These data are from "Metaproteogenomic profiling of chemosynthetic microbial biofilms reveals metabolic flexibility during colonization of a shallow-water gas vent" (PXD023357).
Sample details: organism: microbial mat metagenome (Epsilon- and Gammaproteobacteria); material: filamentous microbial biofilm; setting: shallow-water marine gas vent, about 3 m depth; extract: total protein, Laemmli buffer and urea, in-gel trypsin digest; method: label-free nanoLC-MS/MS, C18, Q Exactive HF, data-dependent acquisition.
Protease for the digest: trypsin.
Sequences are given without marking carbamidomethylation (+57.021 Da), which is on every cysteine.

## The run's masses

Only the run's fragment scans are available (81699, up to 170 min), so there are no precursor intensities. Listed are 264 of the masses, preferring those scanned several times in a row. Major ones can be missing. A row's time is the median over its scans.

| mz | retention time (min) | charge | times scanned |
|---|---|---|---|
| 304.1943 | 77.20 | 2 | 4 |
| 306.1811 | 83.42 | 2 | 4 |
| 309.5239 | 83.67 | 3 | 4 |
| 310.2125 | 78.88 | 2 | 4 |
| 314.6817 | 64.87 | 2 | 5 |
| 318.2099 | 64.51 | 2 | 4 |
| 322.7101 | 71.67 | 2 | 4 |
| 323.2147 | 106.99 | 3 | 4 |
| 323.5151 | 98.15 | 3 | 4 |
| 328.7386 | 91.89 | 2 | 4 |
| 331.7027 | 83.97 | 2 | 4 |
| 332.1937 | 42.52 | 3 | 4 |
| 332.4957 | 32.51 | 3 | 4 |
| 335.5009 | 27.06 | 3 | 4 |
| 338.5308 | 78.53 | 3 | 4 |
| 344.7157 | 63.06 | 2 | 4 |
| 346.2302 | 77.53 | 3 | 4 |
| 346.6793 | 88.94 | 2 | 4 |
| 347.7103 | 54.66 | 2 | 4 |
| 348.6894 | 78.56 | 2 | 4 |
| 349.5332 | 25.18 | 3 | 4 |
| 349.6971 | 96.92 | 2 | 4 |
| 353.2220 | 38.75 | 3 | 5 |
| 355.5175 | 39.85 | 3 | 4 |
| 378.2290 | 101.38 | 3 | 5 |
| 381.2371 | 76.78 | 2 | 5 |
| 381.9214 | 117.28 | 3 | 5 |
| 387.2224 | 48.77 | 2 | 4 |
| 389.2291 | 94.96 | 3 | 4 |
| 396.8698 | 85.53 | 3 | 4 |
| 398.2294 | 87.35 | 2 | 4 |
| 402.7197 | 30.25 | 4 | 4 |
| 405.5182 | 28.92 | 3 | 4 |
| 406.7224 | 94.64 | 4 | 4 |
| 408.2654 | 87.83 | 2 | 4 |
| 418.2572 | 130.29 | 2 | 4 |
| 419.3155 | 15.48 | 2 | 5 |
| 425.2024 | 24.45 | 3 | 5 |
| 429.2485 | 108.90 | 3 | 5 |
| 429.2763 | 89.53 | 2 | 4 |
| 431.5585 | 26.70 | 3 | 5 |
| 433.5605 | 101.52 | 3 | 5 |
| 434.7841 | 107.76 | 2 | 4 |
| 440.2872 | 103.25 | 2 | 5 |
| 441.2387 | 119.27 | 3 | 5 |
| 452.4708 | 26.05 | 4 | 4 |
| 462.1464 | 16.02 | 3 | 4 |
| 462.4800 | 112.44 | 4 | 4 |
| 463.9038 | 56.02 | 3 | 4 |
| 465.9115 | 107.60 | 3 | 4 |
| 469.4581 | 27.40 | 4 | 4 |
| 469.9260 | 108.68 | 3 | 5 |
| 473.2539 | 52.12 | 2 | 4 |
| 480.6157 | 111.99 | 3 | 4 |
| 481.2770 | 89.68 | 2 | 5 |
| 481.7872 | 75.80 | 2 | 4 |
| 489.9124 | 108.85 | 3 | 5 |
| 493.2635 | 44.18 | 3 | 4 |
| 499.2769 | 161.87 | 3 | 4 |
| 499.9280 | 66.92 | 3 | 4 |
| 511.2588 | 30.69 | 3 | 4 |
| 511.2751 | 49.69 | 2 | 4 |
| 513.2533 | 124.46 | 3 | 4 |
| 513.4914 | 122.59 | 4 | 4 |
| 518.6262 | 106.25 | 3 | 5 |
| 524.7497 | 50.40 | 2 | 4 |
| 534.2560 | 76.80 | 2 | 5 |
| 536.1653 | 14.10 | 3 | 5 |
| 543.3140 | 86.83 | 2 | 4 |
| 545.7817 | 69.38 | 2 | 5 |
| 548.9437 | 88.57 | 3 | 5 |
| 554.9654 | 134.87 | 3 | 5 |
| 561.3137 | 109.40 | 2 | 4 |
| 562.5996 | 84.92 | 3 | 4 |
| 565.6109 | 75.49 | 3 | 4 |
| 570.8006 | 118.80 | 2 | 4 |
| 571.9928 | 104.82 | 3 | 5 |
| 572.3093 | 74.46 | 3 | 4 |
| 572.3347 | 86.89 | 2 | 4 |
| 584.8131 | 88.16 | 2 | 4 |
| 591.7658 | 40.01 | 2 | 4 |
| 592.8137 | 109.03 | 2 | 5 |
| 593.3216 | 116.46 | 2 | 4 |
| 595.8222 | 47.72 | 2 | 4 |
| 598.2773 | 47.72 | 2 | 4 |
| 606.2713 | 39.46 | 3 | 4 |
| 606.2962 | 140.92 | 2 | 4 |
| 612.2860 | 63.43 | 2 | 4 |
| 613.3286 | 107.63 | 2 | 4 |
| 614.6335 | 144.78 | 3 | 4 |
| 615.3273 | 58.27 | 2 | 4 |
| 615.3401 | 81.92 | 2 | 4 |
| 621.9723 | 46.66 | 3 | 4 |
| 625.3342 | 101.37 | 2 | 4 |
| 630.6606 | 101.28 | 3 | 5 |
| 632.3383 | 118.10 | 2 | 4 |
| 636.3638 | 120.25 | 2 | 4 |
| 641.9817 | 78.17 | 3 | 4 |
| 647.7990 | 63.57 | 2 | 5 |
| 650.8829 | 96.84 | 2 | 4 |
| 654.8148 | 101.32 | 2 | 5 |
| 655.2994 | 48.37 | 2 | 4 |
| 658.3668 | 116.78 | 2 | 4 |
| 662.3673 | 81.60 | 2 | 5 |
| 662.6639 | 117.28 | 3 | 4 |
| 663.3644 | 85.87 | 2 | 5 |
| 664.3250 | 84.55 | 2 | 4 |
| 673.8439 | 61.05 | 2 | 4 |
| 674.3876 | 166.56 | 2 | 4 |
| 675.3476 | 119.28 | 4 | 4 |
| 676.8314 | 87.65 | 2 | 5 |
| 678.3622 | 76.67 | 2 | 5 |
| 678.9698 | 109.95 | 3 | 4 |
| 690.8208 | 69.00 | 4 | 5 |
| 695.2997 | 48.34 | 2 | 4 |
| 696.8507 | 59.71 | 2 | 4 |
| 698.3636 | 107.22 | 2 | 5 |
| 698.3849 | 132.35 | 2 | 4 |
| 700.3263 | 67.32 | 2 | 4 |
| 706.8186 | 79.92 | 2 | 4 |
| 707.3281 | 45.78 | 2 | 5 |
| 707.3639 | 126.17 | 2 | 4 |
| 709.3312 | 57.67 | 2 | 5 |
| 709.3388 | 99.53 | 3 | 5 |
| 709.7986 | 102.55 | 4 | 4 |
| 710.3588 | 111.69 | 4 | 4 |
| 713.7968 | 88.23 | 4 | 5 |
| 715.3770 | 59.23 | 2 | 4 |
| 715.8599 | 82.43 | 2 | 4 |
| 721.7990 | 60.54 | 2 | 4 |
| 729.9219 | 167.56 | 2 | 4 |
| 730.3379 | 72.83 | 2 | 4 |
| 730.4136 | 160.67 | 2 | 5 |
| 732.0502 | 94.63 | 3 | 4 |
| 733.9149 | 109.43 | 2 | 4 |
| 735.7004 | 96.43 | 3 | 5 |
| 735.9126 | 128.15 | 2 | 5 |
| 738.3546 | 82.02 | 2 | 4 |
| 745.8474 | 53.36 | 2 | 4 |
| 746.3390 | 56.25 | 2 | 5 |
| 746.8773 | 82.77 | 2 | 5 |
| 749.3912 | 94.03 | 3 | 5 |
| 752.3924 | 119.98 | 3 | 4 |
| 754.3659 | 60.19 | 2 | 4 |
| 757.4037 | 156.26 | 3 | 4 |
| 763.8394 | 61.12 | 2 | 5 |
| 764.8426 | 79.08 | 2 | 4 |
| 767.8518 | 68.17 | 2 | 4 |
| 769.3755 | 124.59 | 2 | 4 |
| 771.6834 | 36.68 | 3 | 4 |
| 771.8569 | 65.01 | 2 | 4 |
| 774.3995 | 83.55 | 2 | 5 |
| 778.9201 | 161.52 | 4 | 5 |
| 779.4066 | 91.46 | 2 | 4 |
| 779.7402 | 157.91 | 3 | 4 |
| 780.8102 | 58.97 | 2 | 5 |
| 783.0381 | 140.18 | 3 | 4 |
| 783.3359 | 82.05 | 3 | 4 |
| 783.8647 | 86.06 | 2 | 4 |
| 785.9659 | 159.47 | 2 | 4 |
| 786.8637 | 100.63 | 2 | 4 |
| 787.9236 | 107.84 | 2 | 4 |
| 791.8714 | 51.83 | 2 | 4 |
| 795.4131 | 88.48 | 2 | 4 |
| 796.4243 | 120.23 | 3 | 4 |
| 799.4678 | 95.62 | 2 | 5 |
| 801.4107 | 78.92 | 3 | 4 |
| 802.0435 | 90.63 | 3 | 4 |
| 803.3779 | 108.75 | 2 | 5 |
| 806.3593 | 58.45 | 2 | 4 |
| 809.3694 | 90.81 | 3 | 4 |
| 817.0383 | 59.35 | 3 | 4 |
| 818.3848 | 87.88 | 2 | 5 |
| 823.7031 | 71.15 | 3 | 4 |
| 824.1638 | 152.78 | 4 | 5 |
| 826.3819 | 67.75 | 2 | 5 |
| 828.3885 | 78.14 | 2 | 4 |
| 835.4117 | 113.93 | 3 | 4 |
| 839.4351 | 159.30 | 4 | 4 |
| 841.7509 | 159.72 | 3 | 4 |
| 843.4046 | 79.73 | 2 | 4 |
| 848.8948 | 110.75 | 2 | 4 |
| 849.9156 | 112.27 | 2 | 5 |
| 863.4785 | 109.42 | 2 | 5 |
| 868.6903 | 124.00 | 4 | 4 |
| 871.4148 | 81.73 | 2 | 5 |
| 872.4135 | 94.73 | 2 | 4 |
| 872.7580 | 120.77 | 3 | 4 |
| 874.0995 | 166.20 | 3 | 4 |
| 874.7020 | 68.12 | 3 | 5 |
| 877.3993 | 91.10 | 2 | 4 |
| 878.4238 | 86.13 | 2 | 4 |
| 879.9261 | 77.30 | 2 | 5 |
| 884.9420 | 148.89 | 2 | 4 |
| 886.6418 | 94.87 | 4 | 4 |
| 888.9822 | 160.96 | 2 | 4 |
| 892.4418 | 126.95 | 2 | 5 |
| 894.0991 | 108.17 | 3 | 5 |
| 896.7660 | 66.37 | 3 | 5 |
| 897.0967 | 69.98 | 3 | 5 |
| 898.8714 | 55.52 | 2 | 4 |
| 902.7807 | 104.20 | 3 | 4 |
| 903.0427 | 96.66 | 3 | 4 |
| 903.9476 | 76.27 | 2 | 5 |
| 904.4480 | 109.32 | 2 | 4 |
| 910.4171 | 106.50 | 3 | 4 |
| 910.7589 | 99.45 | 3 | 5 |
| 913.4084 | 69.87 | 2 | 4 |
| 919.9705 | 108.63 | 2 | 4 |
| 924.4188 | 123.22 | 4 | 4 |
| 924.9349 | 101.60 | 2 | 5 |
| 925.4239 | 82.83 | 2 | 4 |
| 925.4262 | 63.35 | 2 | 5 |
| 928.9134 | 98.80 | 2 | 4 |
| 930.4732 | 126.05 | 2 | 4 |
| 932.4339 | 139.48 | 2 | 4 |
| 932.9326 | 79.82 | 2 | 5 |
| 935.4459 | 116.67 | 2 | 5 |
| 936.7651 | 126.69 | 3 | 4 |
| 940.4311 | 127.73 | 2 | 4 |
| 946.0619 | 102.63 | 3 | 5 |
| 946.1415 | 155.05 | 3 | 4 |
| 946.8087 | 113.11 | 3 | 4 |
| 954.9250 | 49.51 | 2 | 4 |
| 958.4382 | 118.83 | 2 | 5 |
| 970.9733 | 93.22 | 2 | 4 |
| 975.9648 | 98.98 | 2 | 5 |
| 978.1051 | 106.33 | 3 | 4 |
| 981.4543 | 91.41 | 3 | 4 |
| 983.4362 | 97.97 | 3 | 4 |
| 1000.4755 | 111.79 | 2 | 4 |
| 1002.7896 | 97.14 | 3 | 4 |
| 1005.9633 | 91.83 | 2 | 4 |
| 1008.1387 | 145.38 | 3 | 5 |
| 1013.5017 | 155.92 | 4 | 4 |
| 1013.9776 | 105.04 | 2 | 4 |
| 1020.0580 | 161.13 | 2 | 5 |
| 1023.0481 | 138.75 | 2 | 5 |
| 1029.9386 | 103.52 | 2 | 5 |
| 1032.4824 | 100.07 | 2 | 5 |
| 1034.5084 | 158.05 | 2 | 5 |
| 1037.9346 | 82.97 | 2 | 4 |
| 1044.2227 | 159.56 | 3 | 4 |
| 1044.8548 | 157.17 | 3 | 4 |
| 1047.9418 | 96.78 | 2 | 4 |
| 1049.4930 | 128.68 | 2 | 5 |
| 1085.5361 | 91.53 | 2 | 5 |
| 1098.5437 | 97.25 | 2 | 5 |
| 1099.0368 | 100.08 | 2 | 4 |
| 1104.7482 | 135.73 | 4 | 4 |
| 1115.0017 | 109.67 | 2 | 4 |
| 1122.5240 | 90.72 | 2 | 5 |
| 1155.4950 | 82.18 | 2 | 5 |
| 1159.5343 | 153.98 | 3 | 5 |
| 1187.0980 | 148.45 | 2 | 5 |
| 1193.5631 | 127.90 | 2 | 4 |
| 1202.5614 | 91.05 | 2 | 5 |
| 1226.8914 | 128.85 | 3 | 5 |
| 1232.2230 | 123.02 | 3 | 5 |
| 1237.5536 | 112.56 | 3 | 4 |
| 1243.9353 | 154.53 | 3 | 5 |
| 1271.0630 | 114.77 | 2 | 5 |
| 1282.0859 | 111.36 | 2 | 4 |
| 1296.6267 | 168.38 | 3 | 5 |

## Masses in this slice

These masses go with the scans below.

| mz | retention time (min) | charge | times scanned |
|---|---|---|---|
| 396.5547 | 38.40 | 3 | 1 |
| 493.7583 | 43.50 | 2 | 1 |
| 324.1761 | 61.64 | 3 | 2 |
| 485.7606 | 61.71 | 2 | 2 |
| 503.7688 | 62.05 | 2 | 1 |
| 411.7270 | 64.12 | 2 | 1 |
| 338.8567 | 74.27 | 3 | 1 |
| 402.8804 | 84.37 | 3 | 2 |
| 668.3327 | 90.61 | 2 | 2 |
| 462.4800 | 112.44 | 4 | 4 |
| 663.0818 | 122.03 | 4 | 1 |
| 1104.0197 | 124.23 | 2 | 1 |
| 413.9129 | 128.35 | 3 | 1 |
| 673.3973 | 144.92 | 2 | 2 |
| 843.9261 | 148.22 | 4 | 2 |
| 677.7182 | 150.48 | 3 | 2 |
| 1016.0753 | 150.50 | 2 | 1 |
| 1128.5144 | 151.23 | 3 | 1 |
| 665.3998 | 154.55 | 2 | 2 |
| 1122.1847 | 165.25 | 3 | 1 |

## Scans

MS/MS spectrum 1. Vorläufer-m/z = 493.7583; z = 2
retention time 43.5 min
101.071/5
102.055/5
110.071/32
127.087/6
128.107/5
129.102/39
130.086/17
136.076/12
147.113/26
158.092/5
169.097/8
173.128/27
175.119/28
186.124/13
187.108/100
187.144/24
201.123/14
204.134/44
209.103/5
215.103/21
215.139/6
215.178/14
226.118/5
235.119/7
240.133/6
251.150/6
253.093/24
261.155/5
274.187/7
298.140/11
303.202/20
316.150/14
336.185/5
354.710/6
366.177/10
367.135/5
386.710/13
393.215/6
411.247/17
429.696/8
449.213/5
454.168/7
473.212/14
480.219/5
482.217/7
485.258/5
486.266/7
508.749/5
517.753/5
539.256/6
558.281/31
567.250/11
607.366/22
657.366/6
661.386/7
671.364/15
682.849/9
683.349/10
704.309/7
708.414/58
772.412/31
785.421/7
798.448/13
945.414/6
Suggested sequence: DVTIM[Oxidation]HVR
Confidence: very strong
What each peak is: 110.071 (imm(H)), 158.092 (y1-NH3), 175.119 (y1), 187.108 (a2), 215.103 (b2), 274.187 (y2), 298.140 (b3-H2O), 316.150 (b3), 336.185 (y5++), 354.710 (y6-CH4SO++), 386.710 (y6++), 411.247 (y3), 558.281 (y4), 607.366 (y5-CH4SO), 671.364 (y5), 708.414 (y6-CH4SO), 772.412 (y6)
Probably co-isolated: LSGGDHLHTGTVVGK/3 at m/z 493.26, with 147.113 (y1), 201.123 (b2), 204.134 (y2), 303.202 (y3), 567.250 (b6), 661.386 (y7), 798.448 (y8)

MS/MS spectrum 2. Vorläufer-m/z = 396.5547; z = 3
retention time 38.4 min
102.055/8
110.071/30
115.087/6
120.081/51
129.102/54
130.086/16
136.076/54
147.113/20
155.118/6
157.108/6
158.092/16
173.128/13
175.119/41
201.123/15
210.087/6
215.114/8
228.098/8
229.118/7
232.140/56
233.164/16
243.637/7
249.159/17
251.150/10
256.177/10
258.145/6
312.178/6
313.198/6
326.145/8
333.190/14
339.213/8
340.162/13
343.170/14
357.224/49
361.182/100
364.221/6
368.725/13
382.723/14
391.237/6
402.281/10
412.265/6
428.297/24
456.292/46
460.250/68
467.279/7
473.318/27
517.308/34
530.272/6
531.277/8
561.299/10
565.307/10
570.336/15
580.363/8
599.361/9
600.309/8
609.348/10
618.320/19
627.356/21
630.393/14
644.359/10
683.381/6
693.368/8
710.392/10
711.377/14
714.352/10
Suggested sequence: RVTVNGTVEGR
Confidence: very strong
What each peak is: 102.055 (imm(E)), 120.081 (b2-NH3++), 157.108 (y1-H2O), 158.092 (y1-NH3), 173.128 (int VT-CO), 175.119 (y1), 201.123 (int VT), 215.114 (y2-NH3), 229.118 (int VE), 232.140 (y2), 256.177 (b2), 258.145 (int GTV), 339.213 (b3-H2O), 343.170 (y3-H2O), 357.224 (b3), 361.182 (y3), 428.297 (a4), 456.292 (b4), 460.250 (y4), 561.299 (y5), 570.336 (b5), 599.361 (a6), 600.309 (y6-H2O), 609.348 (b6-H2O), 618.320 (y6), 627.356 (b6), 710.392 (b7-H2O), 711.377 (b7-NH3), 714.352 (y7-H2O)

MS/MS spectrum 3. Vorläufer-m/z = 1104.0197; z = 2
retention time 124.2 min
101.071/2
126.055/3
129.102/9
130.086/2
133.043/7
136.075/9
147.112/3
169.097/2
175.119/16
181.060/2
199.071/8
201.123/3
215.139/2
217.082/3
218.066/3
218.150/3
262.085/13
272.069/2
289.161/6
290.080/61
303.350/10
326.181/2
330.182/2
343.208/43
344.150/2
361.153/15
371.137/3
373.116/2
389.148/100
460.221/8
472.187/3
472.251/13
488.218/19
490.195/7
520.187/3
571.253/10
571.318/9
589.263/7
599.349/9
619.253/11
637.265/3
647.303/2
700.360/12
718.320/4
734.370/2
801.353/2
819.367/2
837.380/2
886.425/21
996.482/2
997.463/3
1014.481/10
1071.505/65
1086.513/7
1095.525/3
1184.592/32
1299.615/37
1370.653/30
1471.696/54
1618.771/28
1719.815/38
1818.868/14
Suggested sequence: CEVVTFTADLGQGEEVEPAR
Confidence: moderate
Could also be: CEVVTFTADIGQGEEVEPAR, very weak
The I/L forms fit the peaks equally well.
What each peak is, taking the likeliest candidate: 101.071 (imm(Q)), 133.043 (a1), 169.097 (int PA), 175.119 (y1), 201.123 (int VT), 262.085 (a2), 272.069 (b2-H2O), 290.080 (b2), 326.181 (y3-NH3), 343.208 (y3), 361.153 (a3), 371.137 (b3-H2O), 389.148 (b3), 460.221 (a4), 472.251 (y4), 488.218 (b4), 571.253 (b5-H2O), 571.318 (y5), 589.263 (b5), 700.360 (y6), 718.320 (b6-H2O), 819.367 (b7-H2O), 837.380 (b7), 886.425 (y8), 996.482 (y9-H2O), 997.463 (y9-NH3), 1014.481 (y9), 1071.505 (y10), 1184.592 (y11), 1299.615 (y12), 1370.653 (y13), 1471.696 (y14), 1618.771 (y15), 1719.815 (y16), 1818.868 (y17)

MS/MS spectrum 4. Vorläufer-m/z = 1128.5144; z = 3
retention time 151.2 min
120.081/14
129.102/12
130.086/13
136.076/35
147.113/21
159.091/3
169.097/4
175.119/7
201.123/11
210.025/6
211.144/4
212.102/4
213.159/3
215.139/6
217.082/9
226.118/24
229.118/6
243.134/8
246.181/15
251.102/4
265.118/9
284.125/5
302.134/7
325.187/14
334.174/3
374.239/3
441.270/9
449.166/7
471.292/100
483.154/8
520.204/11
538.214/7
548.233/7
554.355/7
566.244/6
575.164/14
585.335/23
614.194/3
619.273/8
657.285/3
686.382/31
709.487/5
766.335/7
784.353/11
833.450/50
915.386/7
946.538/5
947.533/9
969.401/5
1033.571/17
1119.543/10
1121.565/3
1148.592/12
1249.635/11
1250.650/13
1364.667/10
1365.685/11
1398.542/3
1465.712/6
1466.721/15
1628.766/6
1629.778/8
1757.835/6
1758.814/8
Suggested sequence: VSDYTAFMYM[Oxidation]GDLIEYTDTDSLFTNPQVK via the M+3 peak
Confidence: strong
What each peak is: 120.081 (imm(F)), 129.102 (y1-H2O), 130.086 (y1-NH3), 136.076 (imm(Y)), 147.113 (y1), 169.097 (b2-H2O), 201.123 (int SL), 212.102 (int NP), 215.139 (int IE-CO), 217.082 (int TD), 226.118 (int PQ), 229.118 (int DL), 243.134 (int IE), 246.181 (y2), 265.118 (int YT), 284.125 (b3-H2O), 302.134 (b3), 325.187 (int PQV), 374.239 (y3), 471.292 (y4), 483.154 (int YM[Oxidation]GD), 548.233 (b5-H2O), 566.244 (b5), 585.335 (y5), 619.273 (b6-H2O), 686.382 (y6), 766.335 (b7-H2O), 784.353 (b7), 833.450 (y7), 915.386 (b8), 946.538 (y8), 947.533 (y8 M+1), 1033.571 (y9), 1148.592 (y10), 1249.635 (y11), 1364.667 (y12), 1465.712 (y13), 1466.721 (y13 M+1), 1628.766 (y14), 1629.778 (y14 M+1), 1757.835 (y15)

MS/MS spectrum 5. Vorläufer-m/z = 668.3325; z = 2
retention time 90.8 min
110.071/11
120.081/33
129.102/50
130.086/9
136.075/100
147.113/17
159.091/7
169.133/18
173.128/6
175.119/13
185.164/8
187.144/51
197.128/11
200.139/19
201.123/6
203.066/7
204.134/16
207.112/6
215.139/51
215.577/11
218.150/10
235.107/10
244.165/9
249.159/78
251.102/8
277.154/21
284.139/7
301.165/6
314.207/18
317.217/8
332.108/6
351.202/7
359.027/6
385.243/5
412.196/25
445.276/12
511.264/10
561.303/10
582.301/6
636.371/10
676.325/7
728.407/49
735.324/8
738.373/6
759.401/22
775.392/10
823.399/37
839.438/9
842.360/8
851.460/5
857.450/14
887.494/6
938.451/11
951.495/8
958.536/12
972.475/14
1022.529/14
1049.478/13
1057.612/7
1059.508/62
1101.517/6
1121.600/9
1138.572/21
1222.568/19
Suggested sequence: IYSDEPWQVAK
Confidence: very strong
What each peak is: 129.102 (y1-H2O), 130.086 (y1-NH3), 136.075 (imm(Y)), 147.113 (y1), 159.091 (imm(W)), 200.139 (y2-H2O), 201.123 (y2-NH3), 218.150 (y2), 249.159 (a2), 277.154 (b2), 317.217 (y3), 332.108 (int SDE), 412.196 (int PWQ), 445.276 (y4), 511.264 (int PWQV), 582.301 (int PWQVA), 728.407 (y6), 839.438 (y7-H2O), 857.450 (y7), 972.475 (y8), 1059.508 (y9), 1222.568 (y10)
Probably co-isolated: TLVAKPDM[Oxidation]LFGK/2 at m/z 668.37, with 204.134 (y2), 215.139 (b2), 314.207 (b3), 351.202 (y3), 385.243 (b4), 823.399 (y7), 951.495 (y8), 1022.529 (y9), 1121.600 (y10)

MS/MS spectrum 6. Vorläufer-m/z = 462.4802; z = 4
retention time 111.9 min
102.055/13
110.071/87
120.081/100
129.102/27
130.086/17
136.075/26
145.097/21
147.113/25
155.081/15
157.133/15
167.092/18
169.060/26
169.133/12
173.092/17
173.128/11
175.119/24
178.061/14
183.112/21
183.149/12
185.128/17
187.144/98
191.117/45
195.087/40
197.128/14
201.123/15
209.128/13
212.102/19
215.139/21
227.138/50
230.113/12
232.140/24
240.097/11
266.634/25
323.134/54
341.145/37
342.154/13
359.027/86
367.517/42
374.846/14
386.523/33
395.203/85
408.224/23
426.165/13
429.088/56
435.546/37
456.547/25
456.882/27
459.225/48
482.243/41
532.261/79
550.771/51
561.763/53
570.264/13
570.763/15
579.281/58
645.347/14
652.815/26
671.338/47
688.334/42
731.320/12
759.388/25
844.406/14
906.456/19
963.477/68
Suggested sequence: EGATIAFGHGFNIHYGR
Confidence: very strong
What each peak is: 102.055 (a1), 110.071 (imm(H)), 120.081 (imm(F)), 136.075 (imm(Y)), 145.097 (int AT-CO), 155.081 (int AT-H2O), 157.133 (int IA-CO), 167.092 (int GH-CO), 169.060 (b2-H2O), 173.092 (int AT), 175.119 (y1), 185.128 (int IA), 187.144 (int TI-CO), 195.087 (int GH), 197.128 (int TI-H2O), 215.139 (int TI), 230.113 (a3), 232.140 (y2), 240.097 (b3-H2O), 266.634 (y4++), 341.145 (b4-H2O), 342.154 (int FGH), 367.517 (y9+++), 386.523 (y10+++), 395.203 (y3), 435.546 (y11+++), 459.225 (y12+++), 482.243 (y8++), 532.261 (y4), 550.771 (y9++), 579.281 (y10++), 645.347 (y5), 652.815 (y11++), 688.334 (y12++), 759.388 (y6), 906.456 (y7), 963.477 (y8)

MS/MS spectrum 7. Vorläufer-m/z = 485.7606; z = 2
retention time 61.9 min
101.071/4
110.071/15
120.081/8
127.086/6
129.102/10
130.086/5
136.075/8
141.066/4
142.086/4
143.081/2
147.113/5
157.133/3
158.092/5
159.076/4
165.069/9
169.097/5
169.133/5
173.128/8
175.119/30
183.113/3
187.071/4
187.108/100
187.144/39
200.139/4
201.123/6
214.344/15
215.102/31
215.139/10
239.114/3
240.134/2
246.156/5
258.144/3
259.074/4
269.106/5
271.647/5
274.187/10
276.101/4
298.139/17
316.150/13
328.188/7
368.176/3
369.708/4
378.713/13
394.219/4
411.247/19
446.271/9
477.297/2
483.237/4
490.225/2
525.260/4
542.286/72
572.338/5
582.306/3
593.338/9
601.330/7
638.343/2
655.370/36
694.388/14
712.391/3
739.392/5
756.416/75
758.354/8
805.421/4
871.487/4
Against scan 1, this peptide measures about 16.00 Da lighter. Recurring here: scan 1's b2, b3, y1, y2 and y3. Shifted by that mass, divided by the ion's charge: scan 1's y4 to 542.286, y5 to 655.370, y5++ to 328.188, y6 to 756.416, y6++ to 378.713.
Suggested sequence: DVTIMHVR
Confidence: very strong
What each peak is: 110.071 (imm(H)), 158.092 (y1-NH3), 173.128 (int VT-CO), 175.119 (y1), 183.113 (int VT-H2O), 187.108 (a2), 187.144 (int TI-CO), 201.123 (int VT), 215.102 (b2), 215.139 (int TI), 269.106 (int MH), 271.647 (y4++), 274.187 (y2), 298.139 (b3-H2O), 316.150 (b3), 328.188 (y5++), 368.176 (int MHV), 369.708 (y6-H2O++), 378.713 (y6++), 394.219 (y3-NH3), 411.247 (y3), 483.237 (int TIMH), 525.260 (y4-NH3), 542.286 (y4), 638.343 (y5-NH3), 655.370 (y5), 739.392 (y6-NH3), 756.416 (y6)

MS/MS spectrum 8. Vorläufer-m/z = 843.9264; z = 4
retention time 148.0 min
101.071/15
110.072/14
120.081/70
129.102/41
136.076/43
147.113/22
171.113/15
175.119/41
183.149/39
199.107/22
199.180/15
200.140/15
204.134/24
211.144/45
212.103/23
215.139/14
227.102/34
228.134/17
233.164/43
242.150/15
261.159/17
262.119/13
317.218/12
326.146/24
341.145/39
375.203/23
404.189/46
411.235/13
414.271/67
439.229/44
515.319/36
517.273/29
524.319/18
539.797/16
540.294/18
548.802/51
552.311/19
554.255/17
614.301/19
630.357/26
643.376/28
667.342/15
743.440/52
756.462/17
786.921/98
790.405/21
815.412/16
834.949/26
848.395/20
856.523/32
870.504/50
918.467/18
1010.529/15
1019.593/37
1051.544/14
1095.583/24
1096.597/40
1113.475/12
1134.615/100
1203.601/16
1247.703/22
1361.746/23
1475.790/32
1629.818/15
Suggested sequence: LFNATNFLQLNQEHFDDLNPENIQTPLGK via the M+2 peak
Confidence: strong
What each peak is: 101.071 (imm(Q)), 110.072 (imm(H)), 120.081 (imm(F)), 129.102 (y1-H2O), 147.113 (y1), 204.134 (y2), 233.164 (a2), 261.159 (b2), 317.218 (y3), 341.145 (int NPE), 375.203 (b3), 414.271 (y4), 515.319 (y5), 539.797 (y10-H2O++), 540.294 (y10-NH3++), 548.802 (y10++), 643.376 (y6), 756.462 (y7), 870.504 (y8), 1096.597 (y10)

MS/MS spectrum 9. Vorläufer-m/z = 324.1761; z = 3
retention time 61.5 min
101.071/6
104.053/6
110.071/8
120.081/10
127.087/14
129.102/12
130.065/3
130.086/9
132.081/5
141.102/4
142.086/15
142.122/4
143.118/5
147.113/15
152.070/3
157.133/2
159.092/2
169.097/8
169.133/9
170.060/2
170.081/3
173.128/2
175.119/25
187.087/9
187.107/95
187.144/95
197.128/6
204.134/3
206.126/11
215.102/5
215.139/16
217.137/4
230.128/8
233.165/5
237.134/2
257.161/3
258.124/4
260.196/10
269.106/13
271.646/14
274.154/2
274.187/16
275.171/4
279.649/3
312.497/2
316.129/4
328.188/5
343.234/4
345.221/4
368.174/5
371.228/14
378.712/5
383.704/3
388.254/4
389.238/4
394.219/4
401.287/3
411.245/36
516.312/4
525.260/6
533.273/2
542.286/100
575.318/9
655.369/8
Same neutral mass as scan 7, at another charge and at about the same time. Recurring here: that scan's y1, y2, y3, y4, y4++, y5, y5++ and y6++.
Suggested sequence: DVTIMHVR
Confidence: very strong
What each peak is: 104.053 (imm(M)), 110.071 (imm(H)), 175.119 (y1), 187.107 (a2), 187.144 (int TI-CO), 197.128 (int TI-H2O), 206.126 (y3++), 215.102 (b2), 215.139 (int TI), 237.134 (int HV), 257.161 (y2-NH3), 269.106 (int MH), 271.646 (y4++), 274.187 (y2), 328.188 (y5++), 368.174 (int MHV), 378.712 (y6++), 394.219 (y3-NH3), 411.245 (y3), 525.260 (y4-NH3), 542.286 (y4), 655.369 (y5)

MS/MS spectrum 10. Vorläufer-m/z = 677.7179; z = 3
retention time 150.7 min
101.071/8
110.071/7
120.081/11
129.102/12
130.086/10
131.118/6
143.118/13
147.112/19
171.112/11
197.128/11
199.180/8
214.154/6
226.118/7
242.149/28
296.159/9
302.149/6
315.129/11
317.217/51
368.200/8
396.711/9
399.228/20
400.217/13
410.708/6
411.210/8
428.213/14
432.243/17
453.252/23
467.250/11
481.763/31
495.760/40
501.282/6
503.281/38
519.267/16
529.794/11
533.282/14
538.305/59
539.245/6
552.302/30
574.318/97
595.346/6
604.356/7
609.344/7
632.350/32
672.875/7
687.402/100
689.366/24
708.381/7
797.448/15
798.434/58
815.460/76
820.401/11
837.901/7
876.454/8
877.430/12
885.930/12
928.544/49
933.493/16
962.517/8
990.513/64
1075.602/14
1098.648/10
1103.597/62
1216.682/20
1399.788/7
Suggested sequence: LGPQHVGPFGLLQLAADGIK
Confidence: very strong
What each peak is: 101.071 (imm(Q)), 110.071 (imm(H)), 120.081 (imm(F)), 129.102 (y1-H2O), 130.086 (y1-NH3), 143.118 (a2), 147.112 (y1), 171.112 (b2), 214.154 (int LQ-CO), 226.118 (int PQ), 242.149 (int LQ), 302.149 (int GPF), 315.129 (int AADG), 317.217 (y3), 399.228 (y8-H2O++), 432.243 (y4), 467.250 (b9++), 495.760 (b10++), 503.281 (y5), 519.267 (int PQHVG), 533.282 (b5), 552.302 (b11++), 574.318 (y6), 604.356 (a6), 632.350 (b6), 672.875 (b13++), 687.402 (y7), 689.366 (b7), 797.448 (y8-H2O), 798.434 (y8-NH3), 815.460 (y8), 928.544 (y9), 933.493 (b9), 962.517 (a10), 990.513 (b10), 1075.602 (a11), 1098.648 (y11), 1103.597 (b11), 1216.682 (b12), 1399.788 (y14)

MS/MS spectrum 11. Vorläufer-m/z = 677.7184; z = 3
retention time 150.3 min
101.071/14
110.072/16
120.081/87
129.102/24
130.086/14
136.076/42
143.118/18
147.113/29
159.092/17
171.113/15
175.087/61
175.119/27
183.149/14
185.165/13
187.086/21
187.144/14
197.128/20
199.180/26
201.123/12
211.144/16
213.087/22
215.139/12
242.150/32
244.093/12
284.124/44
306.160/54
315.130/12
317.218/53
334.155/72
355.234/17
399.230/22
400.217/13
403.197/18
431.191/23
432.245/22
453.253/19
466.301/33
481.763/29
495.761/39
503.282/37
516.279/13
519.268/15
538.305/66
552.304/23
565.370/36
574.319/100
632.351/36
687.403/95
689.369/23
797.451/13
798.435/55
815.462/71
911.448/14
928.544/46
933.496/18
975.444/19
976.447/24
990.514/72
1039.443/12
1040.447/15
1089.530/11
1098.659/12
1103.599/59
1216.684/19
The same precursor as scan 10 and at about the same time. Recurring here: that scan's y3, y4, y5, y6, y7, y8, y9 and y11.
Suggested sequence: LGPQHVGPFGLLQLAADGIK
Confidence: very strong
What each peak is: 101.071 (imm(Q)), 110.072 (imm(H)), 120.081 (imm(F)), 129.102 (y1-H2O), 130.086 (y1-NH3), 143.118 (a2), 147.113 (y1), 171.113 (b2), 242.150 (int LQ), 244.093 (int ADG), 315.130 (int AADG), 317.218 (y3), 355.234 (int LLQ), 399.230 (y8-H2O++), 432.245 (y4), 495.761 (b10++), 503.282 (y5), 519.268 (int PQHVG), 552.304 (b11++), 574.319 (y6), 632.351 (b6), 687.403 (y7), 689.369 (b7), 797.451 (y8-H2O), 798.435 (y8-NH3), 815.462 (y8), 928.544 (y9), 933.496 (b9), 990.514 (b10), 1098.659 (y11), 1103.599 (b11), 1216.684 (b12)

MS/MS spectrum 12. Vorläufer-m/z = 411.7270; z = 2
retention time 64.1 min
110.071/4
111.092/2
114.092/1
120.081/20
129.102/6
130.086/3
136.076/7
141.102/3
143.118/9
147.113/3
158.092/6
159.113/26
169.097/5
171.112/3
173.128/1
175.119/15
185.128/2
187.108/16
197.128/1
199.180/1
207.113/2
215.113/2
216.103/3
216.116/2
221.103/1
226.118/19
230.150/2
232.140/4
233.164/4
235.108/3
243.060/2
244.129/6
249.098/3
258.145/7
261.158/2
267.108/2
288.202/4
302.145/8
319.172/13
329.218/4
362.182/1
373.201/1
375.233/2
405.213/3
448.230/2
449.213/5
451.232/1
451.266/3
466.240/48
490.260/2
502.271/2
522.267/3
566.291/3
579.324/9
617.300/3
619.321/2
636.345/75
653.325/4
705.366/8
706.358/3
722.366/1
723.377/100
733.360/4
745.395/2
Suggested sequence: VSGLFSGR
Confidence: very strong
What each peak is: 120.081 (imm(F)), 143.118 (int GL-CO), 158.092 (y1-NH3), 159.113 (a2), 169.097 (b2-H2O), 171.112 (int GL), 175.119 (y1), 187.108 (b2), 207.113 (int FS-CO), 215.113 (y2-NH3), 226.118 (b3-H2O), 232.140 (y2), 233.164 (int LF-CO), 235.108 (int FS), 244.129 (b3), 258.145 (int SGL), 261.158 (int LF), 302.145 (y3-NH3), 319.172 (y3), 405.213 (int SGLF), 448.230 (y4-H2O), 449.213 (y4-NH3), 466.240 (y4), 579.324 (y5), 619.321 (y6-NH3), 636.345 (y6), 705.366 (y7-H2O), 723.377 (y7)

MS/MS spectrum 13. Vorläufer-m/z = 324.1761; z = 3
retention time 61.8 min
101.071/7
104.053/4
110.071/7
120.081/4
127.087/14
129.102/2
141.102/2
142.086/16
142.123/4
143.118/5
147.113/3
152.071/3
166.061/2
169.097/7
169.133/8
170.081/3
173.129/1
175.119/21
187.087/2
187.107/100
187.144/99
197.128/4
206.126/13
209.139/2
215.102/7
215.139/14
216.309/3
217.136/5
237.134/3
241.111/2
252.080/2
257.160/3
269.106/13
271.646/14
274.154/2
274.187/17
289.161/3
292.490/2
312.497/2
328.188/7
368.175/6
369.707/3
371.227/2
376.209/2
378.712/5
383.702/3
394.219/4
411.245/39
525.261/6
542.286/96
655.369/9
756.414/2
Same precursor as scan 9 and at about the same time. Shared peaks include scan 9's y2, y3, y3++, y4, y4++, y5, y5++ and y6++.
Suggested sequence: DVTIMHVR
Confidence: very strong
What each peak is: 104.053 (imm(M)), 110.071 (imm(H)), 175.119 (y1), 187.107 (a2), 187.144 (int TI-CO), 197.128 (int TI-H2O), 206.126 (y3++), 209.139 (int HV-CO), 215.102 (b2), 215.139 (int TI), 237.134 (int HV), 241.111 (int MH-CO), 257.160 (y2-NH3), 269.106 (int MH), 271.646 (y4++), 274.187 (y2), 328.188 (y5++), 368.175 (int MHV), 369.707 (y6-H2O++), 378.712 (y6++), 394.219 (y3-NH3), 411.245 (y3), 525.261 (y4-NH3), 542.286 (y4), 655.369 (y5), 756.414 (y6)

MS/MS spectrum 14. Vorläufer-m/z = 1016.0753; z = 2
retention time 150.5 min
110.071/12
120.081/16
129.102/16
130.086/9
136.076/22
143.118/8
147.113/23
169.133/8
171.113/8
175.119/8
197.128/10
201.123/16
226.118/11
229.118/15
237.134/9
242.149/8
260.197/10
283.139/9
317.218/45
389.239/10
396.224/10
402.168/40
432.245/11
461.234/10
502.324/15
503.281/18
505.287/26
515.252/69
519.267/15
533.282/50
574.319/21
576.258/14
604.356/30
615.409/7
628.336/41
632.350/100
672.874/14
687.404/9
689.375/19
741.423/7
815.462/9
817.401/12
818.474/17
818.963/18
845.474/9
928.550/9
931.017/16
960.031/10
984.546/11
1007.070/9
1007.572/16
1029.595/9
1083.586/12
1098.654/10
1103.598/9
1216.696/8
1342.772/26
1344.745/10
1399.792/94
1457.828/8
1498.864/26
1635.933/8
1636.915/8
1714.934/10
The same neutral mass as scan 11, in a different charge state and at about the same time. Shared peaks include scan 11's y3, y4, y5, y6, y7, y8, y9 and y11.
Suggested sequence: LGPQHVGPFGLLQLAADGIK
Confidence: very strong
What each peak is: 110.071 (imm(H)), 120.081 (imm(F)), 129.102 (y1-H2O), 130.086 (y1-NH3), 143.118 (a2), 147.113 (y1), 171.113 (b2), 226.118 (int PQ), 237.134 (int HV), 242.149 (int LQ), 260.197 (y2), 283.139 (int GPQ), 317.218 (y3), 396.224 (b4), 432.245 (y4), 503.281 (y5), 505.287 (a5), 519.267 (int PQHVG), 533.282 (b5), 574.319 (y6), 604.356 (a6), 632.350 (b6), 672.874 (b13++), 687.404 (y7), 689.375 (b7), 741.423 (y15-NH3++), 815.462 (y8), 928.550 (y9), 931.017 (y18++), 1007.070 (p-H2O++), 1007.572 (p-H2O++ M+1), 1098.654 (y11), 1103.598 (b11), 1342.772 (y13), 1344.745 (b13), 1399.792 (y14), 1457.828 (b14), 1498.864 (y15), 1635.933 (y16), 1714.934 (b17)

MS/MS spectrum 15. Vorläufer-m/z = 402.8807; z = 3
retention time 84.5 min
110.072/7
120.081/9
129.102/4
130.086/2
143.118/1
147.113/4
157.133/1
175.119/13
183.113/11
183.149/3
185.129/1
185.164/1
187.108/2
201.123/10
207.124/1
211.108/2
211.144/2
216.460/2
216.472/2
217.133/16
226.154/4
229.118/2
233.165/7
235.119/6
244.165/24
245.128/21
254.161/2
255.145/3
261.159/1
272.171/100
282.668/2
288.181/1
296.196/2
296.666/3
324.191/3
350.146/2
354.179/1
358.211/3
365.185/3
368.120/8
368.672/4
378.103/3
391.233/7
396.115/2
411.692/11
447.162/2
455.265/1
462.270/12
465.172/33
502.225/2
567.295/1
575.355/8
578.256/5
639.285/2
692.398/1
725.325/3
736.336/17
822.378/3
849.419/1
Suggested sequence: LPFIPHDDPR
Confidence: very strong
What each peak is: 110.072 (imm(H)), 120.081 (imm(F)), 175.119 (y1), 183.149 (a2), 207.124 (int PH-CO), 211.144 (b2), 217.133 (int PF-CO), 233.165 (int FI-CO), 235.119 (int PH), 245.128 (int PF), 254.161 (y2-H2O), 255.145 (y2-NH3), 261.159 (int FI), 272.171 (y2), 350.146 (int PHD), 358.211 (b3), 365.185 (y9+++), 368.120 (int HDD), 368.672 (y6++), 455.265 (int PFIP), 465.172 (int PHDD), 502.225 (y4), 639.285 (y5), 736.336 (y6), 849.419 (y7)

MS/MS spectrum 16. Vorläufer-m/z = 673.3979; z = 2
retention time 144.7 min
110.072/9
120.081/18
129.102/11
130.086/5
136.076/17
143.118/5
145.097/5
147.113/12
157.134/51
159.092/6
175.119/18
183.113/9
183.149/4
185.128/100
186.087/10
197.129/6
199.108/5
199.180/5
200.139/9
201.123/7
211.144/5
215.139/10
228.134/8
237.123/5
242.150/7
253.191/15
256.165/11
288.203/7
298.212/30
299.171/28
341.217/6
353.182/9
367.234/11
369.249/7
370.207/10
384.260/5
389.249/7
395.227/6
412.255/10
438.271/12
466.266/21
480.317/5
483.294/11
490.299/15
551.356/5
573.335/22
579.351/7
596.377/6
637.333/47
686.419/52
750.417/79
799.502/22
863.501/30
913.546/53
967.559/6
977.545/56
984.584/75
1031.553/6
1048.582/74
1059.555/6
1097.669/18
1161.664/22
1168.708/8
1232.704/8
Suggested sequence: LAIANLIM[Oxidation]TTLR
Confidence: very strong
What each peak is: 157.134 (a2), 175.119 (y1), 185.128 (b2), 186.087 (int AN), 197.129 (int TL-H2O), 200.139 (int NL-CO), 215.139 (int TL), 228.134 (int NL), 256.165 (int AIA), 288.203 (y2), 298.212 (b3), 299.171 (int IAN), 341.217 (int NLI), 369.249 (b4), 370.207 (int AIAN), 389.249 (y3), 412.255 (int IANL), 466.266 (b5-NH3), 483.294 (b5), 490.299 (y4), 573.335 (y5-CH4SO), 579.351 (b6-NH3), 596.377 (b6), 637.333 (y5), 686.419 (y6-CH4SO), 750.417 (y6), 799.502 (y7-CH4SO), 863.501 (y7), 913.546 (y8-CH4SO), 977.545 (y8), 984.584 (y9-CH4SO), 1031.553 (y9-NH3), 1048.582 (y9), 1097.669 (y10-CH4SO), 1161.664 (y10), 1168.708 (y11-CH4SO), 1232.704 (y11)

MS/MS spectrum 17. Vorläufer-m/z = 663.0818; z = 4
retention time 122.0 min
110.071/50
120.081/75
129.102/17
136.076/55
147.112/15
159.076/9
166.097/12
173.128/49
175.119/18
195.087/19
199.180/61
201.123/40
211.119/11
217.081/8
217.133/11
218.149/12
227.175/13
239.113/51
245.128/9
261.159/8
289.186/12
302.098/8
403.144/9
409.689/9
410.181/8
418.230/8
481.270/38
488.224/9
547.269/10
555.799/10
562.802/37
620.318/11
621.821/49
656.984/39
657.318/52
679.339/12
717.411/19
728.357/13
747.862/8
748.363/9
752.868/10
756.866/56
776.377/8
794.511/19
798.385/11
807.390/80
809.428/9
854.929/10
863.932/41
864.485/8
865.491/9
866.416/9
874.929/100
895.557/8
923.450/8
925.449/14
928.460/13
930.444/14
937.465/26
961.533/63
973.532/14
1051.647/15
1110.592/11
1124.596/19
Suggested sequence: LIGEDTFFLTGTDEHGQKIEEAAK
Confidence: very strong
What each peak is: 110.071 (imm(H)), 120.081 (imm(F)), 129.102 (y1-H2O), 147.112 (y1), 159.076 (int TG), 195.087 (int HG), 199.180 (a2), 201.123 (y2-NH3), 217.081 (int DT), 218.149 (y2), 227.175 (b2), 261.159 (int FL), 289.186 (y3), 302.098 (int GED), 403.144 (int GEDT), 418.230 (y4), 547.269 (y5), 555.799 (y10++), 620.318 (y11++), 728.357 (y13++), 747.862 (y14-H2O++), 748.363 (y14-H2O++ M+1), 756.866 (y14++), 776.377 (b7), 798.385 (y15-H2O++), 807.390 (y15++), 854.929 (y16-H2O++), 863.932 (y16++), 923.450 (b8), 928.460 (y17-H2O++), 937.465 (y17++), 973.532 (y9), 1110.592 (y10)

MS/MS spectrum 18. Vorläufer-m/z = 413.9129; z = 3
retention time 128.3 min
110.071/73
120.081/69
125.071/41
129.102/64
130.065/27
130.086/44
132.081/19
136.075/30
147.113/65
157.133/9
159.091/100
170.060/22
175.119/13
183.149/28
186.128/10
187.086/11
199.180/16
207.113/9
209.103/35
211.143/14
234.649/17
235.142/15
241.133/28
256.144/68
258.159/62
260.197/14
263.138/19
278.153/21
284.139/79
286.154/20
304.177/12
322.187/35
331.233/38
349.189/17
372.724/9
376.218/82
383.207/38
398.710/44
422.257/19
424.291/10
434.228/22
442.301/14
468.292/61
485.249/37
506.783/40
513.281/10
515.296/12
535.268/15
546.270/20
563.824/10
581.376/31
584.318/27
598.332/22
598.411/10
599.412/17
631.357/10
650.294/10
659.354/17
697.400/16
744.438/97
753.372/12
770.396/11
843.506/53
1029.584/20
Suggested sequence: LPWVYLHAIK
Confidence: very strong
What each peak is: 110.071 (imm(H)), 129.102 (y1-H2O), 130.086 (y1-NH3), 136.075 (imm(Y)), 147.113 (y1), 159.091 (imm(W)), 183.149 (a2), 209.103 (int HA), 211.143 (b2), 234.649 (y4++), 235.142 (int VY-CO), 256.144 (int PW-CO), 258.159 (int WV-CO), 260.197 (y2), 263.138 (int VY), 284.139 (int PW), 286.154 (int WV), 322.187 (int LHA), 331.233 (y3), 372.724 (y6++), 376.218 (y9+++), 383.207 (int PWV), 422.257 (y7++), 468.292 (y4), 485.249 (int YLHA), 506.783 (y8-NH3++), 513.281 (int VYLH), 515.296 (y8++), 546.270 (int PWVY), 563.824 (y9++), 581.376 (y5), 631.357 (a5), 659.354 (b5), 744.438 (y6), 843.506 (y7), 1029.584 (y8)

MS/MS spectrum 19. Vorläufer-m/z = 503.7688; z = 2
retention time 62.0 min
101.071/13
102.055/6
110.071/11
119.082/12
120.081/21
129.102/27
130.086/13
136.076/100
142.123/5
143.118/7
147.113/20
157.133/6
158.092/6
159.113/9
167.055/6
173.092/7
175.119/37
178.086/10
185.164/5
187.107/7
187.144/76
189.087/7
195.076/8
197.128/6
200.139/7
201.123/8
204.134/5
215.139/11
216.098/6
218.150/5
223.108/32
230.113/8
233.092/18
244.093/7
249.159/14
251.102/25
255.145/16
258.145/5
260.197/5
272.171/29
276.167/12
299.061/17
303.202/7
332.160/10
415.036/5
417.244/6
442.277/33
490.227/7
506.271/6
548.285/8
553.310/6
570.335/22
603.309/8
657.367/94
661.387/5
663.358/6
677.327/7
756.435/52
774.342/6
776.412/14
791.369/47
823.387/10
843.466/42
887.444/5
Suggested sequence: YSVSQGIPR
Confidence: very strong
What each peak is: 101.071 (imm(Q)), 136.076 (imm(Y)), 158.092 (y1-NH3), 159.113 (int SV-CO), 175.119 (y1), 187.107 (int SV), 216.098 (int SQ), 223.108 (a2), 233.092 (b2-H2O), 251.102 (b2), 255.145 (y2-NH3), 272.171 (y2), 332.160 (b3-H2O), 442.277 (y4), 553.310 (y5-NH3), 570.335 (y5), 657.367 (y6), 756.435 (y7), 843.466 (y8)

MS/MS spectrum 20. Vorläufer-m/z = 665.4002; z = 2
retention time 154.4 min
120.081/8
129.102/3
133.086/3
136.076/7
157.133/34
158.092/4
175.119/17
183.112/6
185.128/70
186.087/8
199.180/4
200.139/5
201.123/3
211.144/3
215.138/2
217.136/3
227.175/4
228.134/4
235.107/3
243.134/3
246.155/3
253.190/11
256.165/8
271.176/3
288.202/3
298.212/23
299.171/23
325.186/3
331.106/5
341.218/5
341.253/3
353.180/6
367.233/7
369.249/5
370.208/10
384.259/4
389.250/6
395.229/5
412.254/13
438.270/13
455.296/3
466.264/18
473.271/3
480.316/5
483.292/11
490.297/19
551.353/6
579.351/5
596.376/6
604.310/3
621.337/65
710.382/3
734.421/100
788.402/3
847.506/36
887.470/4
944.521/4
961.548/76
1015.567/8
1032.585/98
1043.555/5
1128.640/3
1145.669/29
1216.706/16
Relative to scan 16, this peptide measures about 16.00 Da lighter. Recurring here: scan 16's b3, b4, b5, b6, y1, y2, y3 and y4. Shifted by that mass: scan 16's y5 to 621.337, y6 to 734.421, y7 to 847.506, y8 to 961.548, y9 to 1032.585.
Suggested sequence: LAIANLIMTTLR
Confidence: very strong
What each peak is: 157.133 (a2), 158.092 (y1-NH3), 175.119 (y1), 185.128 (b2), 186.087 (int AN), 199.180 (int LI-CO), 200.139 (int NL-CO), 215.138 (int TL), 227.175 (int LI), 228.134 (int NL), 256.165 (int AIA), 271.176 (y2-NH3), 288.202 (y2), 298.212 (b3), 299.171 (int IAN), 341.218 (int NLI), 341.253 (a4), 369.249 (b4), 370.208 (int AIAN), 389.250 (y3), 412.254 (int IANL), 455.296 (a5), 466.264 (b5-NH3), 473.271 (y4-NH3), 483.292 (b5), 490.297 (y4), 579.351 (b6-NH3), 596.376 (b6), 604.310 (y5-NH3), 621.337 (y5), 734.421 (y6), 847.506 (y7), 944.521 (y8-NH3), 961.548 (y8), 1015.567 (y9-NH3), 1032.585 (y9), 1128.640 (y10-NH3), 1145.669 (y10), 1216.706 (y11)

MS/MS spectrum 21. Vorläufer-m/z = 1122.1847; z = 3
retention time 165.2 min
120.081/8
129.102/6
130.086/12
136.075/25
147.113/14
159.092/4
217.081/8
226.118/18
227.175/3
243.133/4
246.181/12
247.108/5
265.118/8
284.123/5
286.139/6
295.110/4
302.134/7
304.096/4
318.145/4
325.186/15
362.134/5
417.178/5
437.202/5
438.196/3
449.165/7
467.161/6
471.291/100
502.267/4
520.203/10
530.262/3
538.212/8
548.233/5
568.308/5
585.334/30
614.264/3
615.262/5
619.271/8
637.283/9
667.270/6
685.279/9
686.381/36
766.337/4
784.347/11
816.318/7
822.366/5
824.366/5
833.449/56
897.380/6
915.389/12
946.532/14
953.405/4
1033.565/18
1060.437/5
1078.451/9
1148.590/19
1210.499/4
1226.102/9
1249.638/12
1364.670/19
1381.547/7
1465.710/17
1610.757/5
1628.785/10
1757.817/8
Suggested sequence: VSDYTAFMYMGDLIEYTDTDSLFTNPQVK
Confidence: very strong
What each peak is: 120.081 (imm(F)), 129.102 (y1-H2O), 130.086 (y1-NH3), 136.075 (imm(Y)), 147.113 (y1), 217.081 (int TD), 226.118 (int PQ), 227.175 (int LI), 243.133 (int IE), 246.181 (y2), 247.108 (int YT-H2O), 265.118 (int YT), 284.123 (b3-H2O), 286.139 (int GDL), 295.110 (int MY), 302.134 (b3), 304.096 (int MGD), 325.186 (int PQV), 417.178 (int MGDL), 467.161 (int YMGD), 471.291 (y4), 548.233 (b5-H2O), 568.308 (y5-NH3), 585.334 (y5), 619.271 (b6-H2O), 637.283 (b6), 686.381 (y6), 766.337 (b7-H2O), 784.347 (b7), 833.449 (y7), 897.380 (b8-H2O), 915.389 (b8), 946.532 (y8), 1033.565 (y9), 1060.437 (b9-H2O), 1078.451 (b9), 1148.590 (y10), 1249.638 (y11), 1364.670 (y12), 1381.547 (b12), 1465.710 (y13), 1610.757 (y14-H2O), 1628.785 (y14), 1757.817 (y15)

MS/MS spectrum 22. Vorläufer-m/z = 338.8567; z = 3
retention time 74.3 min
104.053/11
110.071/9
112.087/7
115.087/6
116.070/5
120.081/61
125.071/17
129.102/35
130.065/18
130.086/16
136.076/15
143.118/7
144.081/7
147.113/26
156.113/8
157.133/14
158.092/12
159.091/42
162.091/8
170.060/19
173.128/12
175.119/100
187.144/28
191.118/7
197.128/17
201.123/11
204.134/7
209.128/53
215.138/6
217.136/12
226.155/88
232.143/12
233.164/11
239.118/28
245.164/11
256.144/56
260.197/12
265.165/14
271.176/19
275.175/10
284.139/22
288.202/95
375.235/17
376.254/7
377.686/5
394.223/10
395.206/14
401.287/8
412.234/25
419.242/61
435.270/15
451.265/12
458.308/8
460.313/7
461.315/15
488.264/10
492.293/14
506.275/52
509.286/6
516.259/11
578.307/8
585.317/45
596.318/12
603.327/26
Suggested sequence: unidentified

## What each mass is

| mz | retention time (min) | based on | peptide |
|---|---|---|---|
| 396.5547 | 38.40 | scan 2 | RVTVNGTVEGR |
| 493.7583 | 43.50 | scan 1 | DVTIM[Oxidation]HVR |
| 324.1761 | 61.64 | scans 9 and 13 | DVTIMHVR |
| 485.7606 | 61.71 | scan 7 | DVTIMHVR |
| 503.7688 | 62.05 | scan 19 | YSVSQGIPR |
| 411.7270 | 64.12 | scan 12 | VSGLFSGR |
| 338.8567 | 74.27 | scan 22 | unknown |
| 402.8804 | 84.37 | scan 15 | LPFIPHDDPR |
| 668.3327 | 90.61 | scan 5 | IYSDEPWQVAK |
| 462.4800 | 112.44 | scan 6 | EGATIAFGHGFNIHYGR |
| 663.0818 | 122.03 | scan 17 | LIGEDTFFLTGTDEHGQKIEEAAK |
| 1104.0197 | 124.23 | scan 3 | CEVVTFTADLGQGEEVEPAR (I or L uncertain) |
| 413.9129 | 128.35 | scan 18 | LPWVYLHAIK |
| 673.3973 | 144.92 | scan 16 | LAIANLIM[Oxidation]TTLR |
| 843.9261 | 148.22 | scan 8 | LFNATNFLQLNQEHFDDLNPENIQTPLGK via the M+2 peak |
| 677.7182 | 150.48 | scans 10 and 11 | LGPQHVGPFGLLQLAADGIK |
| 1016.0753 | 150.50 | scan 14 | LGPQHVGPFGLLQLAADGIK |
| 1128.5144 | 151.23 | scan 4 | VSDYTAFMYM[Oxidation]GDLIEYTDTDSLFTNPQVK via the M+3 peak |
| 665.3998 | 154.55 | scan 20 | LAIANLIMTTLR |
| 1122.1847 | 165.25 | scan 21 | VSDYTAFMYMGDLIEYTDTDSLFTNPQVK |